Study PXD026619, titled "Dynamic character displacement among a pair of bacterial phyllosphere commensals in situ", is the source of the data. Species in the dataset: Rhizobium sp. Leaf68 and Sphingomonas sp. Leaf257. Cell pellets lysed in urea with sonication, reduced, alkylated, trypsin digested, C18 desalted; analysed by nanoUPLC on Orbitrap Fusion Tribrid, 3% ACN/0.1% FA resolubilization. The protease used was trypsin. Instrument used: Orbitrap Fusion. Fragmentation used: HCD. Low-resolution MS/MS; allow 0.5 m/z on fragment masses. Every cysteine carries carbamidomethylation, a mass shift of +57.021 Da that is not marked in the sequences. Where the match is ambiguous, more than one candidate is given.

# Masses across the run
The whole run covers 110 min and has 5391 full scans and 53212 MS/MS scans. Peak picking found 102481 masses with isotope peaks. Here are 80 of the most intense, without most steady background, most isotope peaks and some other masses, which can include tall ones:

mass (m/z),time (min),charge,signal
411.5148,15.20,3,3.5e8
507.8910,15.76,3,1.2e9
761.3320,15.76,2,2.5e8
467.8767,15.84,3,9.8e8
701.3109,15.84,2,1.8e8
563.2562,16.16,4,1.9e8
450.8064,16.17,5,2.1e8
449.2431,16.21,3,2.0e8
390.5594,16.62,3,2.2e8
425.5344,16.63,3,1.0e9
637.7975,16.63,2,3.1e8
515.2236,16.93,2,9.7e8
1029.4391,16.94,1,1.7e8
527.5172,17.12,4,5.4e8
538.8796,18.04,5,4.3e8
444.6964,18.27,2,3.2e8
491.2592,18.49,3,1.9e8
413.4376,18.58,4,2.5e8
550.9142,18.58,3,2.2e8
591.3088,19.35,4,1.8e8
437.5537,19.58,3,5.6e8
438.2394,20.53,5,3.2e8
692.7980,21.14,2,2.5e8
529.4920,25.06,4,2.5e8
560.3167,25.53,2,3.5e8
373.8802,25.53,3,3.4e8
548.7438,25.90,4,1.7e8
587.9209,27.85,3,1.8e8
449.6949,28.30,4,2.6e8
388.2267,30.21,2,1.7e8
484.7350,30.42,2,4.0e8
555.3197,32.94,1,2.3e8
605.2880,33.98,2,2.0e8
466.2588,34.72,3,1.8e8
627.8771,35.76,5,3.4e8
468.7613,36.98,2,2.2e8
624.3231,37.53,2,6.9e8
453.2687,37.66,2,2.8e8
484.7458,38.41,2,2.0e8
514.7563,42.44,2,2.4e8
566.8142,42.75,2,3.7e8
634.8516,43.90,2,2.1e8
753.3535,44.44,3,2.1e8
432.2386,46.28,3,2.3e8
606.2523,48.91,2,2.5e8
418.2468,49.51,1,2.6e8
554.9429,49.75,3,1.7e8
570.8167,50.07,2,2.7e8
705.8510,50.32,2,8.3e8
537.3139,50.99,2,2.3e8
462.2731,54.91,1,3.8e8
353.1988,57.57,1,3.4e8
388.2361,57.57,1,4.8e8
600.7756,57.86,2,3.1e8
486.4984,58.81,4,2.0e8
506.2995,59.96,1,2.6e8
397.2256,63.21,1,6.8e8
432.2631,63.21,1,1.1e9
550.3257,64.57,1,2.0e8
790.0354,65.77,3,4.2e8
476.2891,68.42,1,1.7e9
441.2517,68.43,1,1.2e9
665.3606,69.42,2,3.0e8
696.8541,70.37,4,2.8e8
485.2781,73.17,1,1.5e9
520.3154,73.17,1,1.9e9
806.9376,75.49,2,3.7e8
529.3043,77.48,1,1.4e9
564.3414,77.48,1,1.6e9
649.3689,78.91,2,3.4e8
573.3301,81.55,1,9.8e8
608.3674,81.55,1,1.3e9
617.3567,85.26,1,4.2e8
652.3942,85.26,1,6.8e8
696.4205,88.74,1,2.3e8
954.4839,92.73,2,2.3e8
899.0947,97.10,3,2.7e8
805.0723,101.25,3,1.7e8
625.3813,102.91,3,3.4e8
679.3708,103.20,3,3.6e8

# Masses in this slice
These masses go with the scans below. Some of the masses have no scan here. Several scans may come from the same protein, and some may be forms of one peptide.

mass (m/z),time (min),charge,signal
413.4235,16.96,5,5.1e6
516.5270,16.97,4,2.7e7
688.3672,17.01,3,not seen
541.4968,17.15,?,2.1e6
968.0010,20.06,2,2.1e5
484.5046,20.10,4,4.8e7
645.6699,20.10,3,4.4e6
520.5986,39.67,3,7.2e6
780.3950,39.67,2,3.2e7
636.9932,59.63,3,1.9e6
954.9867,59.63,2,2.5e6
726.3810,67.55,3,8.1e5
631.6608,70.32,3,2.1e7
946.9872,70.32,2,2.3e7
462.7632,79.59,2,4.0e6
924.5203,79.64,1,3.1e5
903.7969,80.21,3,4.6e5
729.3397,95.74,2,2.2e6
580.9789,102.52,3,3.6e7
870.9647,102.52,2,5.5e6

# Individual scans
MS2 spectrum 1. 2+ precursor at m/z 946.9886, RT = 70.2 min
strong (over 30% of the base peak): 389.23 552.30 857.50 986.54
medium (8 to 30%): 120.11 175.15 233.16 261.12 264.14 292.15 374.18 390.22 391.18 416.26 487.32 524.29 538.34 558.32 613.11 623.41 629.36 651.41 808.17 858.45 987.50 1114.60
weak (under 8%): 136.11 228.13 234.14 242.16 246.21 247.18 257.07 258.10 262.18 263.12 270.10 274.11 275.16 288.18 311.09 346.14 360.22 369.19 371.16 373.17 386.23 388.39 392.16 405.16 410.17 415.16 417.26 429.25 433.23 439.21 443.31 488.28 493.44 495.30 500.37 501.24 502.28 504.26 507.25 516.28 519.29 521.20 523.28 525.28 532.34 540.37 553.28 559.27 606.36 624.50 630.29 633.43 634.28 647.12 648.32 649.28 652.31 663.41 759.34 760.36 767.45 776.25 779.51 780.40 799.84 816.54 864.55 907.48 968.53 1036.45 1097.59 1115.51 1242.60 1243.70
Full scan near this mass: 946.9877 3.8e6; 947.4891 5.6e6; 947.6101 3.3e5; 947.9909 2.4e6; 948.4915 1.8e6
Best hit: FIQYVQQEPMAAAQLR (very high)
Assignments: 136.11 = imm. Y | 175.15 = y1 | 233.16 = a2 | 261.12 = b2 | 288.18 = y2 | 371.16 = b3-H2O | 389.23 = b3 | 390.22 = b3 iso1 | 416.26 = y3 | 417.26 = y3 iso1 | 487.32 = y4 | 488.28 = y4 iso1 | 524.29 = a4 | 540.37 = y5-H2O | 552.30 = b4 | 553.28 = b4 iso1 | 558.32 = y5 | 559.27 = y5 iso1 | 623.41 = a5 | 629.36 = y6 | 630.29 = y6 iso1 | 633.43 = b5-H2O | 651.41 = b5 | 652.31 = b5 iso1 | 779.51 = b6 | 780.40 = b6 iso1 | 857.50 = y8 | 858.45 = y8 iso1 | 907.48 = b7 | 968.53 = y9-H2O | 986.54 = y9 | 987.50 = y9 iso1 | 1036.45 = b8 | 1097.59 = y10-NH3 | 1114.60 = y10 | 1242.60 = y11 | 1243.70 = y11 iso1

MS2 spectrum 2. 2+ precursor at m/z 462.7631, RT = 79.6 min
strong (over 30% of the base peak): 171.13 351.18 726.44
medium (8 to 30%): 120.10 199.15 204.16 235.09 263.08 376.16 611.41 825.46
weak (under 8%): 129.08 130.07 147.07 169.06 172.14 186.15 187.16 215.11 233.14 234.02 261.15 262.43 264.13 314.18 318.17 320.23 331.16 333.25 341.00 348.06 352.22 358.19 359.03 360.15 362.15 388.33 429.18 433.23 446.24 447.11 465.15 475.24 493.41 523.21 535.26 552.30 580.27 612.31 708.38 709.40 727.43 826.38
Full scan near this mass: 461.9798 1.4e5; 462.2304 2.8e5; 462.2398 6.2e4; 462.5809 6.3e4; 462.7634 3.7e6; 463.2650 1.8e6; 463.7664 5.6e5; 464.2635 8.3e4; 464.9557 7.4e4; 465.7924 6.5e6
Best hit: VVDFLFGK (very high)
Assignments: 120.10 = imm. F | 129.08 = y1-H2O | 147.07 = y1 | 171.13 = a2 | 186.15 = y2-H2O | 199.15 = b2 | 204.16 = y2 | 314.18 = b3 | 351.18 = y3 | 352.22 = y3 iso1 | 433.23 = a4 | 611.41 = y5 | 612.31 = y5 iso1 | 726.44 = y6 | 727.43 = y6 iso1 | 825.46 = y7 | 826.38 = y7 iso1

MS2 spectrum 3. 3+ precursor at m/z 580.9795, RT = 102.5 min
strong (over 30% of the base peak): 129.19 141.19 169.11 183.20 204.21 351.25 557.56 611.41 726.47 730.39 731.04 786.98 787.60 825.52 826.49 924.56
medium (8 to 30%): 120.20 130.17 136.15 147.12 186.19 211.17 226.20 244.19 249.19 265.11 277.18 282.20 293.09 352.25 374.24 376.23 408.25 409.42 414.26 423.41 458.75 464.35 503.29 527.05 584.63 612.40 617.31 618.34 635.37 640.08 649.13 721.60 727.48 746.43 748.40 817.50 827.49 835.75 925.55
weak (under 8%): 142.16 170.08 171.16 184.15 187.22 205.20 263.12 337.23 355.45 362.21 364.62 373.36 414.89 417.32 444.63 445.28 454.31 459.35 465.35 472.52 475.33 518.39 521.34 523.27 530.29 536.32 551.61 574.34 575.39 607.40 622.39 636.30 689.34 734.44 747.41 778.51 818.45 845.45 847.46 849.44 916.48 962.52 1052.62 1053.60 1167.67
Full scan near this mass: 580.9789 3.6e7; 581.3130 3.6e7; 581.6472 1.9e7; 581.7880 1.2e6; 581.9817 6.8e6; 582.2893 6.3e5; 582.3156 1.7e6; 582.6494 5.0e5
Relative to scan 2, this peptide measures about 816.41 Da heavier. Shared peaks include scan 2's y1, y2, y3, y5, y6 and y7.
Best hit: APLYEDKVVDFLFGK (very high)
Assignments: 120.20 = imm. F | 129.19 = y1-H2O | 136.15 = imm. Y | 141.19 = a2 | 147.12 = y1 | 169.11 = b2 | 186.19 = y2-H2O | 204.21 = y2 | 282.20 = b3 | 351.25 = y3 | 352.25 = y3 iso1 | 409.42 = b7++ | 417.32 = a4 | 445.28 = b4 | 458.75 = b8++ | 464.35 = y4 | 465.35 = y4 iso1 | 527.05 = y9++ | 574.34 = b5 | 584.63 = y10++ | 611.41 = y5 | 612.40 = y5 iso1 | 649.13 = y11++ | 689.34 = b6 | 721.60 = y12-H2O++ | 726.47 = y6 | 727.48 = y6 iso1 | 730.39 = y12++ | 786.98 = y13++ | 817.50 = b7 | 818.45 = b7 iso1 | 825.52 = y7 | 826.49 = y7 iso1 | 835.75 = y14++ | 916.48 = b8 | 924.56 = y8 | 925.55 = y8 iso1 | 1052.62 = y9 | 1053.60 = y9 iso1 | 1167.67 = y10

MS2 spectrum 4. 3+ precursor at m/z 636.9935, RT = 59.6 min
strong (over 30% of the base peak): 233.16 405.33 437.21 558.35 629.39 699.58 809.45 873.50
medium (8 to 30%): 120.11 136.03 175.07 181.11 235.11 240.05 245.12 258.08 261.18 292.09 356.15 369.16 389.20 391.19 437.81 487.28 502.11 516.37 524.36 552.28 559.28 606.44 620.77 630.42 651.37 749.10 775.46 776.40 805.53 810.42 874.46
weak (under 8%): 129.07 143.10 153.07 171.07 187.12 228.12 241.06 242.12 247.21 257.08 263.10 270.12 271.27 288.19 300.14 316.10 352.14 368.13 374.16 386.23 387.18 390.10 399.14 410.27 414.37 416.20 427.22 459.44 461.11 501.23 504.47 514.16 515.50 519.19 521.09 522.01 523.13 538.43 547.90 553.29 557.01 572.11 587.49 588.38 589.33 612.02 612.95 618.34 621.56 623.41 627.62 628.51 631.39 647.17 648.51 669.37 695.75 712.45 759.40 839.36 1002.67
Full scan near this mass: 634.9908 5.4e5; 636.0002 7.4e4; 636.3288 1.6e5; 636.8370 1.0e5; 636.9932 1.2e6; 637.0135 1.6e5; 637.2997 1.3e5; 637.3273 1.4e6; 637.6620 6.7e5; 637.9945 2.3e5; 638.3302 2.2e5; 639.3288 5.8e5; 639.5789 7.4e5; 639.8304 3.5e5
Relative to scan 1, this peptide measures about 16.00 Da heavier. Recurring here: that scan's b4, b5, y1, y2, y3, y4, y5 and y6. Shifted by that mass: scan 1's y8 to 873.50.
Best hit: FIQYVQQEPM[Oxidation]AAAQLR (very high)
Assignments: 120.11 = imm. F | 136.03 = imm. Y | 175.07 = y1 | 233.16 = a2 | 261.18 = b2 | 288.19 = y2 | 389.20 = b3 | 390.10 = b3 iso1 | 416.20 = y3 | 437.21 = y8++ | 487.28 = y4 | 502.11 = y9++ | 552.28 = b4 | 553.29 = b4 iso1 | 558.35 = y5 | 559.28 = y5 iso1 | 629.39 = y6 | 630.42 = y6 iso1 | 651.37 = b5 | 759.40 = y7-NH3 | 776.40 = y7 | 873.50 = y8 | 874.46 = y8 iso1

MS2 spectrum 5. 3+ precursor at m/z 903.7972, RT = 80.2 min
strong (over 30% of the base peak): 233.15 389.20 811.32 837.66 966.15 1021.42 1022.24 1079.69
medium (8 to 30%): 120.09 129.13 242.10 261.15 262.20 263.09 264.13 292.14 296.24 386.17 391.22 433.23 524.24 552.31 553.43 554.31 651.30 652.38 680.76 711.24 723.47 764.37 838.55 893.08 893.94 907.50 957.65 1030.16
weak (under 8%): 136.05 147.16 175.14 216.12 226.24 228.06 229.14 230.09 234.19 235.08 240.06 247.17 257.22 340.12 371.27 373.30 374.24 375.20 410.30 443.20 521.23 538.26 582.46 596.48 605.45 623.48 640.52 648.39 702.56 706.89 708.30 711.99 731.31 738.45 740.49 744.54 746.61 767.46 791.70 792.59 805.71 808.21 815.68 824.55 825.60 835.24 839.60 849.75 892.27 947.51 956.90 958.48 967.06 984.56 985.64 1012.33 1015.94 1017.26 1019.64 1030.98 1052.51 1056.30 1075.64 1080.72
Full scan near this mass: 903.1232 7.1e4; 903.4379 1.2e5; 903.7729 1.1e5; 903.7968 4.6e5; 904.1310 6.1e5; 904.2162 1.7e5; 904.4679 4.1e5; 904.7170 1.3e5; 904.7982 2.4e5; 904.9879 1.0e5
Relative to scan 1, this peptide measures about 816.41 Da heavier. The peaks in common include scan 1's b2, b3, b4, b5 and b7.
Best hit: FIQYVQQEPMAAAQLRAPLYEDK (very high)
Assignments: 120.09 = imm. F | 129.13 = y1-H2O | 136.05 = imm. Y | 147.16 = y1 | 233.15 = a2 | 261.15 = b2 | 389.20 = b3 | 391.22 = y3 | 552.31 = b4 | 553.43 = b4 iso1 | 554.31 = y4 | 651.30 = b5 | 652.38 = y11++ | 723.47 = y13++ | 764.37 = y6 | 837.66 = y15++ | 893.08 = y16-H2O++ | 907.50 = b7 | 966.15 = y17++ | 1030.16 = y18++ | 1079.69 = y19++

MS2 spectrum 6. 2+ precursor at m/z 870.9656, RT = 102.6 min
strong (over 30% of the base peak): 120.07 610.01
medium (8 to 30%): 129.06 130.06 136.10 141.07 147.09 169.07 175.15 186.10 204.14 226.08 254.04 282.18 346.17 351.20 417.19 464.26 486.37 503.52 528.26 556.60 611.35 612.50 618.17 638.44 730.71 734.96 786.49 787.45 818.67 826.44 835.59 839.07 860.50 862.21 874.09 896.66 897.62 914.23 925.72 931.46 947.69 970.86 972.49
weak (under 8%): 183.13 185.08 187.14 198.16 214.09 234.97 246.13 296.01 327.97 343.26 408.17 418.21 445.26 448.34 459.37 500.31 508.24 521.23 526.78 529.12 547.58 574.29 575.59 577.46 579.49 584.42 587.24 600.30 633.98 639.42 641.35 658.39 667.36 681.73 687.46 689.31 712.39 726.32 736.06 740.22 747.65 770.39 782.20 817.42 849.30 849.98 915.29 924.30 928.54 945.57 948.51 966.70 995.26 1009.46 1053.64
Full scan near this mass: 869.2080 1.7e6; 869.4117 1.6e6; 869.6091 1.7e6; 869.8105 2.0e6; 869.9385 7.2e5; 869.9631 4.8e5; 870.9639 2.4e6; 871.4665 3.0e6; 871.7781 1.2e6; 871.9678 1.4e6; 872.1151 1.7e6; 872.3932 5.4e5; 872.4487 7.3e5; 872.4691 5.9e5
The same neutral mass as scan 3, at another charge and at about the same time. Shared peaks include scan 3's y1, y2, y3, y4, y5, y6, y9++ and y14++.
Best hit: APLYEDKVVDFLFGK (very high)
Assignments: 120.07 = imm. F | 129.06 = y1-H2O | 136.10 = imm. Y | 141.07 = a2 | 147.09 = y1 | 169.07 = b2 | 186.10 = y2-H2O | 204.14 = y2 | 282.18 = b3 | 351.20 = y3 | 417.19 = a4 | 445.26 = b4 | 464.26 = y4 | 526.78 = y9++ | 574.29 = b5 | 611.35 = y5 | 612.50 = y5 iso1 | 689.31 = b6 | 726.32 = y6 | 817.42 = b7 | 835.59 = y14++ | 862.21 = prec-H2O++

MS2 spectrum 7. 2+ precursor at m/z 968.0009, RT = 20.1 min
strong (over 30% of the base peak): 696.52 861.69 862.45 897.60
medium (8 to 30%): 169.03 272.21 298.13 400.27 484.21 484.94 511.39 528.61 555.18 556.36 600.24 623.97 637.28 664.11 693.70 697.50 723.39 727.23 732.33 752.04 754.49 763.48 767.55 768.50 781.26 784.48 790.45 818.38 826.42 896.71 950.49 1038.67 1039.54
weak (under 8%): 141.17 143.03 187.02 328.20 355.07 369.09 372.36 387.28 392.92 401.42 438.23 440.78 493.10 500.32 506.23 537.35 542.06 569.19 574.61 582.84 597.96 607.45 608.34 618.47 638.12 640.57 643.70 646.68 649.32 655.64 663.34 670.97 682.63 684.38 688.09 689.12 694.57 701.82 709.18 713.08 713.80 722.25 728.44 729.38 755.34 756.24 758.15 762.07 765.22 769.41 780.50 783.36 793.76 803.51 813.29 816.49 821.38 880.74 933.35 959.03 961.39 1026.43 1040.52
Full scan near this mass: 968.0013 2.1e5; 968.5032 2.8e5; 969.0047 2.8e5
Best hit: unassigned

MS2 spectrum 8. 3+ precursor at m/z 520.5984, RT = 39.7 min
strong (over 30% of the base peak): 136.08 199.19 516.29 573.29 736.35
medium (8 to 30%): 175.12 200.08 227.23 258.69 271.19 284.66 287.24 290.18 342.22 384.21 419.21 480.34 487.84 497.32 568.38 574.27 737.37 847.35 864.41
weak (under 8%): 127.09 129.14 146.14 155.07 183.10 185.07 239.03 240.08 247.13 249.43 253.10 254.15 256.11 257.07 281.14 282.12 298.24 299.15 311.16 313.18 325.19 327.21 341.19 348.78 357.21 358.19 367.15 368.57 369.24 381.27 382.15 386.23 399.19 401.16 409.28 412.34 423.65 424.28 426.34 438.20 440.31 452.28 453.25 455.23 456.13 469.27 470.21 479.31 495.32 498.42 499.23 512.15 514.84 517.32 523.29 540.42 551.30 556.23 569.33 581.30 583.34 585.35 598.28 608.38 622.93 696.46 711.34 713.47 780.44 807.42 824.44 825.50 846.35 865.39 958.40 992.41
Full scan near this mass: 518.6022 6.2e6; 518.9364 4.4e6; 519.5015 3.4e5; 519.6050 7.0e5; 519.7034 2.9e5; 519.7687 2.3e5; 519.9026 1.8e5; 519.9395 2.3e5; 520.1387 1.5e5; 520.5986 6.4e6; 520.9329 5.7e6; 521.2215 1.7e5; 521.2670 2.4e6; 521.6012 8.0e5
Best hit: LIAQAAQQYGPEDR (very high)
Assignments: 136.08 = imm. Y | 175.12 = y1 | 199.19 = a2 | 227.23 = b2 | 258.69 = y4++ | 284.66 = b6++ | 287.24 = y5++ | 290.18 = y2 | 298.24 = b3 | 401.16 = y3-H2O | 409.28 = b4-NH3 | 419.21 = y3 | 426.34 = b4 | 479.31 = b5-H2O | 480.34 = b5-NH3 | 487.84 = y8-H2O++ | 497.32 = b5 | 498.42 = b5 iso1 | 516.29 = y4 | 517.32 = y4 iso1 | 551.30 = b6-NH3 | 568.38 = b6 | 569.33 = b6 iso1 | 573.29 = y5 | 574.27 = y5 iso1 | 696.46 = b7 | 736.35 = y6 | 737.37 = y6 iso1 | 824.44 = b8 | 825.50 = b8 iso1 | 847.35 = y7-NH3 | 864.41 = y7 | 865.39 = y7 iso1 | 992.41 = y8

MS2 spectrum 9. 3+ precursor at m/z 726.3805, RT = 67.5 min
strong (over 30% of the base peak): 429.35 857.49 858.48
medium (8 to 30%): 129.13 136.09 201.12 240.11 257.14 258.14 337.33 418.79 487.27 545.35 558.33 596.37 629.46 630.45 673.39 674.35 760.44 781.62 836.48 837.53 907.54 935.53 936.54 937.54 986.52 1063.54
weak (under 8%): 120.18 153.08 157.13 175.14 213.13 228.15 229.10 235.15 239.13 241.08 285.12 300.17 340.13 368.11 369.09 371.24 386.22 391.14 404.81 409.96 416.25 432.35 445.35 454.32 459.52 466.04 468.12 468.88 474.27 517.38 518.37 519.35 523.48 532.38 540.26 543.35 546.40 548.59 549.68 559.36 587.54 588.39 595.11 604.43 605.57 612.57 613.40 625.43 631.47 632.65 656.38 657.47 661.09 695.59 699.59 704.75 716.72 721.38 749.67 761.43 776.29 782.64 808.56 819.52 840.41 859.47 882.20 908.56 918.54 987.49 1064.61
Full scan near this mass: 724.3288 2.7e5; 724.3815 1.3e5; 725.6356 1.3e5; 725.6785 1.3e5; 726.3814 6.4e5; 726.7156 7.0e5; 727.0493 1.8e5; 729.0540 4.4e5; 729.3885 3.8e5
Compared with scan 1, this peptide measures about 284.16 Da heavier. The peaks in common include that scan's y1, y3, y4, y5, y6, y8 and y9. Shifted by that mass: that scan's b2 to 545.35 (b4 here), b3 to 673.39 (b5 here), b4 to 836.48 (b6 here), b5 to 935.53 (b7 here), b6 to 1063.54 (b8 here).
Best hit: QRFIQYVQQEPMAAAQLR (very high)
Assignments: 120.18 = imm. F | 136.09 = imm. Y | 157.13 = y1-H2O | 175.14 = y1 | 257.14 = a2 | 285.12 = b2 | 337.33 = b5++ | 416.25 = y3 | 418.79 = b6++ | 429.35 = y8++ | 487.27 = y4 | 545.35 = b4 | 558.33 = y5 | 559.36 = y5 iso1 | 596.37 = b9++ | 629.46 = y6 | 630.45 = y6 iso1 | 656.38 = b5-NH3 | 673.39 = b5 | 674.35 = b5 iso1 | 760.44 = y7 | 761.43 = y7 iso1 | 836.48 = b6 | 837.53 = b6 iso1 | 840.41 = y8-NH3 | 857.49 = y8 | 858.48 = y8 iso1 | 907.54 = a7 | 918.54 = b7-NH3 | 935.53 = b7 | 936.54 = b7 iso1 | 986.52 = y9 | 1063.54 = b8 | 1064.61 = b8 iso1

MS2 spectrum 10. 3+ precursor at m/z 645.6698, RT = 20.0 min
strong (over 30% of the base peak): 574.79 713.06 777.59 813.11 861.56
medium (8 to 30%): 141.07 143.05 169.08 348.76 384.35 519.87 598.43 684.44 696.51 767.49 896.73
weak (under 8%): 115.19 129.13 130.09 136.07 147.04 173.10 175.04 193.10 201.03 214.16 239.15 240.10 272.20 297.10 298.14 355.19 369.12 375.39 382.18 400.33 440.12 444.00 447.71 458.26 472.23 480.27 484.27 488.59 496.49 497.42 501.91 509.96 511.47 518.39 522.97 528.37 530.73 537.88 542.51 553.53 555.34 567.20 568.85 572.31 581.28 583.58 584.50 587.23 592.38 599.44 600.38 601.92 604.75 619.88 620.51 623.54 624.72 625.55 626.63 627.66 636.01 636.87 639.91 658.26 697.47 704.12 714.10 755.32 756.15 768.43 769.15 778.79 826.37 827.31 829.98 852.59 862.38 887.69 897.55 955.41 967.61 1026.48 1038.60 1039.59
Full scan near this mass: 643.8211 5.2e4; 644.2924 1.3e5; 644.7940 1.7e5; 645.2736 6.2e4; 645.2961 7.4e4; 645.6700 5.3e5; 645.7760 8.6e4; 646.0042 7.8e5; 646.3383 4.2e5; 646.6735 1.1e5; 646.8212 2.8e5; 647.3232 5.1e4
Best hit: no confident match

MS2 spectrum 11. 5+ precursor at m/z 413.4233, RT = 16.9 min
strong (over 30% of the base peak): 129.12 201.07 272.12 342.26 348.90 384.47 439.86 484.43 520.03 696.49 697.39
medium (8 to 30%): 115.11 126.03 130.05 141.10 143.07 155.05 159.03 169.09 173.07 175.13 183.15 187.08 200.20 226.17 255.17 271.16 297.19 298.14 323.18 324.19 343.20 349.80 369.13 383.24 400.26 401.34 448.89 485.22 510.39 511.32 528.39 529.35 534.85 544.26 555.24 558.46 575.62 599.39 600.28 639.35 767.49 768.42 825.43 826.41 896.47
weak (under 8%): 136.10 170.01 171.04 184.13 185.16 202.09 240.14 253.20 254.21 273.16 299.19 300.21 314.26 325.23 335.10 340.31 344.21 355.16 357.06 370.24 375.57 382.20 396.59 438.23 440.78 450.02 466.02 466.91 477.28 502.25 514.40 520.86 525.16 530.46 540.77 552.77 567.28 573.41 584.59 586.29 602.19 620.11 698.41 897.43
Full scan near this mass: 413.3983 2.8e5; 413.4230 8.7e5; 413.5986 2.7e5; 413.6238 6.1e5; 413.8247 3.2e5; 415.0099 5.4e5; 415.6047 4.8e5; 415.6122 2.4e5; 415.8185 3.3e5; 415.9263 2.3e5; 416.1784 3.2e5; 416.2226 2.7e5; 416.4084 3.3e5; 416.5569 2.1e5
Best hit: unknown

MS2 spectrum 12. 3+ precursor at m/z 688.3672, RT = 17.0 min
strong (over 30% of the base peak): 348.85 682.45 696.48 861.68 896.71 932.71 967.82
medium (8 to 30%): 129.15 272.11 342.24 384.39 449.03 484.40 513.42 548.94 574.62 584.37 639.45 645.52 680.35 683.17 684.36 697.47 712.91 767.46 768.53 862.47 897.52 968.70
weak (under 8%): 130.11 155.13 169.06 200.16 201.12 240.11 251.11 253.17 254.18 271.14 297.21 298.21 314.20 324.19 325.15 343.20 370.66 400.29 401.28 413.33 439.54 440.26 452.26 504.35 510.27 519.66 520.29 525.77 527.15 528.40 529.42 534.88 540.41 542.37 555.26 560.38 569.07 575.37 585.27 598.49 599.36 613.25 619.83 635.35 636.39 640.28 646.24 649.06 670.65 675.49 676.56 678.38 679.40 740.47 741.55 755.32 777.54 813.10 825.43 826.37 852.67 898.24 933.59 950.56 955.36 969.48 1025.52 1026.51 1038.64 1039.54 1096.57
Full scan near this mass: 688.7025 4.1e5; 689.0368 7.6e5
Best hit: unassigned

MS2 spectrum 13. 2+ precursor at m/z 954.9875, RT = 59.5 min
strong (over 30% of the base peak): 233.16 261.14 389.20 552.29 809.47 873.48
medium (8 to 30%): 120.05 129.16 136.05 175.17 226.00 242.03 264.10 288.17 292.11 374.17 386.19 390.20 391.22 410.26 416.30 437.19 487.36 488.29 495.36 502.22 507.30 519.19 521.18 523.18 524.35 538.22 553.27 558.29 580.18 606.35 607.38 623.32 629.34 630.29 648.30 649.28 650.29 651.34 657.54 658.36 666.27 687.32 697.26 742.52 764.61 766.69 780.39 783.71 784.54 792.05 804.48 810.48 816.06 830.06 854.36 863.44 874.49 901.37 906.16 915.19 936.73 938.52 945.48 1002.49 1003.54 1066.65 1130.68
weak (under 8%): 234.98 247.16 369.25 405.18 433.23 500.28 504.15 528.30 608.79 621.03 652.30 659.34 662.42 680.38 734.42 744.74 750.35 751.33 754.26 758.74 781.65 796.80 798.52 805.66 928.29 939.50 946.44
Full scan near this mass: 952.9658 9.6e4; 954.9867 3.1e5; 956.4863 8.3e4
Same neutral mass as scan 4, in a different charge state and at about the same time. The peaks in common include that scan's y1, y2, y3, y4, y5, y6, y8 and y8++.
Best hit: FIQYVQQEPM[Oxidation]AAAQLR (very high)
Assignments: 136.05 = imm. Y | 175.17 = y1 | 233.16 = a2 | 261.14 = b2 | 288.17 = y2 | 389.20 = b3 | 390.20 = b3 iso1 | 416.30 = y3 | 437.19 = y8++ | 487.36 = y4 | 488.29 = y4 iso1 | 524.35 = a4 | 552.29 = b4 | 553.27 = b4 iso1 | 558.29 = y5 | 623.32 = a5 | 629.34 = y6 | 651.34 = b5 | 652.30 = b5 iso1 | 873.48 = y8 | 874.49 = y8 iso1 | 1002.49 = y9 | 1003.54 = y9 iso1 | 1130.68 = y10

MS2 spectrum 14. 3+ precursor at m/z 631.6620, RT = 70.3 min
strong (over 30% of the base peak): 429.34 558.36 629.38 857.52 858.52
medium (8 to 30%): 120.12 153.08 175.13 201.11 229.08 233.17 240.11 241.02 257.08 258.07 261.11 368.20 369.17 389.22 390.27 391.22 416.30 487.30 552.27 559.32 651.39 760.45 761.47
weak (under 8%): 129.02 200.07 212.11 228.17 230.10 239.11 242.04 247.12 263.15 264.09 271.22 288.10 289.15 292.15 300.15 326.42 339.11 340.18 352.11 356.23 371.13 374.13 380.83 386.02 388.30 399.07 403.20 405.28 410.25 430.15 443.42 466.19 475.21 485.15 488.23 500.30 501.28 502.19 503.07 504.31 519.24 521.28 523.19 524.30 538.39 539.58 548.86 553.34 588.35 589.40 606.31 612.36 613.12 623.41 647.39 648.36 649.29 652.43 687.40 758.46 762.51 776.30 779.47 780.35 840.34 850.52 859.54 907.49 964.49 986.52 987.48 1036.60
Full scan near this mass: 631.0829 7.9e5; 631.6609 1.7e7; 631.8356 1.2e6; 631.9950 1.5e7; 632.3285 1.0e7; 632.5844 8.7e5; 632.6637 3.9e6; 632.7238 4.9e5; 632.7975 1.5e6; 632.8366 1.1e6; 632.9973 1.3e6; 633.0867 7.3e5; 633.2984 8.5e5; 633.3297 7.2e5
Same neutral mass as scan 1, at another charge and at about the same time. The peaks in common include that scan's b8, y1, y3, y4, y5, y6, y8 and y9.
Best hit: FIQYVQQEPMAAAQLR (very high)
Assignments: 120.12 = imm. F | 175.13 = y1 | 233.17 = a2 | 261.11 = b2 | 389.22 = b3 | 416.30 = y3 | 429.34 = y8++ | 487.30 = y4 | 488.23 = y4 iso1 | 552.27 = b4 | 553.34 = b4 iso1 | 558.36 = y5 | 559.32 = y5 iso1 | 629.38 = y6 | 651.39 = b5 | 652.43 = b5 iso1 | 760.45 = y7 | 761.47 = y7 iso1 | 779.47 = b6 | 780.35 = b6 iso1 | 857.52 = y8 | 858.52 = y8 iso1 | 907.49 = b7 | 986.52 = y9 | 987.48 = y9 iso1 | 1036.60 = b8

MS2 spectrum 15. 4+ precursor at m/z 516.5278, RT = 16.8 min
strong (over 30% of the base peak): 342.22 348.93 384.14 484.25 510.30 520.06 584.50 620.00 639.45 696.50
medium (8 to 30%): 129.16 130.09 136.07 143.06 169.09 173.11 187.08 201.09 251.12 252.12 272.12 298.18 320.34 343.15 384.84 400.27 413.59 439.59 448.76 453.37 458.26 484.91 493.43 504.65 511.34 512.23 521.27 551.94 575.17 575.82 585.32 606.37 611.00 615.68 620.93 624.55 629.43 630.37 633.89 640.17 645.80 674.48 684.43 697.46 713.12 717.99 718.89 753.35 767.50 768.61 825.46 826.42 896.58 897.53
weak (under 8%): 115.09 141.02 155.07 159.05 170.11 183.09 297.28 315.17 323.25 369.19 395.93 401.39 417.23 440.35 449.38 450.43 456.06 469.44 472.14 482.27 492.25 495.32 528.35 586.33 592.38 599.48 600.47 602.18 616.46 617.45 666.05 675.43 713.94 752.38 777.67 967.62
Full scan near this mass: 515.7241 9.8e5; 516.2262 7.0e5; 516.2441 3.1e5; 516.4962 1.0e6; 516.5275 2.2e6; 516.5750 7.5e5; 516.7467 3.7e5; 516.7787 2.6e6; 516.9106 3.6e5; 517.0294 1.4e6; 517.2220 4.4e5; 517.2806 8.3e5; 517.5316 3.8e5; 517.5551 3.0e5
Best hit: not identified

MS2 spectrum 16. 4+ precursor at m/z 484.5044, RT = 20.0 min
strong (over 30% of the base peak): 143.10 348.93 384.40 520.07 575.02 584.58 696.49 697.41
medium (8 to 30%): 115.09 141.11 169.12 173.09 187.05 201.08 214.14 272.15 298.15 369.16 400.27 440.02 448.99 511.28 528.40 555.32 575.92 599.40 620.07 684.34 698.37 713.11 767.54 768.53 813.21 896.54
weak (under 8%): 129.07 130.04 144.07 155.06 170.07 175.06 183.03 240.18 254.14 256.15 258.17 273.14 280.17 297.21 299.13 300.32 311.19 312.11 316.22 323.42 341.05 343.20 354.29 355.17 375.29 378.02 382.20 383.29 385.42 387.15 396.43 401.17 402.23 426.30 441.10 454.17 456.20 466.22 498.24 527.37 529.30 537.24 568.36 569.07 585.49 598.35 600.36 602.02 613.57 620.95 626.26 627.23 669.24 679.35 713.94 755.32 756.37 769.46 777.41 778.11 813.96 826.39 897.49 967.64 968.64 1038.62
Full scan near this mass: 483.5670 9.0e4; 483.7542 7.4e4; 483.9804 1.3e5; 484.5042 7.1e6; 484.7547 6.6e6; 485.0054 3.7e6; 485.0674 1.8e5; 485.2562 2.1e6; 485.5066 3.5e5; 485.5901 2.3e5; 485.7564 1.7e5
Best hit: not identified

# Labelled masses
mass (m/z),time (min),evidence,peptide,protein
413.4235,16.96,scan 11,unknown,-
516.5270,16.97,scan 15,unknown,-
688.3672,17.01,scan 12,unknown,-
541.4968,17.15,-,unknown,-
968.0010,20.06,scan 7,unknown,-
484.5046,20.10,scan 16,unknown,-
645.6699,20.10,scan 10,unknown,-
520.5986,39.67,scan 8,LIAQAAQQYGPEDR,tig
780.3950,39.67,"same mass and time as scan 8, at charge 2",LIAQAAQQYGPEDR,tig
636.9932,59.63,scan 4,FIQYVQQEPM[Oxidation]AAAQLR,tig
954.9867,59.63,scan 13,FIQYVQQEPM[Oxidation]AAAQLR,tig
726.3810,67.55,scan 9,QRFIQYVQQEPMAAAQLR,tig
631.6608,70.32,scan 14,FIQYVQQEPMAAAQLR,tig
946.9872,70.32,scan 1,FIQYVQQEPMAAAQLR,tig
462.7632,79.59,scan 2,VVDFLFGK,tig
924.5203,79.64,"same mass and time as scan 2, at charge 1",VVDFLFGK,tig
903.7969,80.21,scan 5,FIQYVQQEPMAAAQLRAPLYEDK,tig
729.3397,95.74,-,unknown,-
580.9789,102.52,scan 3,APLYEDKVVDFLFGK,tig
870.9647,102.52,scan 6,APLYEDKVVDFLFGK,tig

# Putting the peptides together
- Scans 1, 2, 3, 4, 5, 6, 8, 9, 13 and 14: 6 peptides of Trigger factor (tig, A0ABU5LRN5, Sphingomonas sanguinis). These scans cover residues 376-422 of its 550 residues.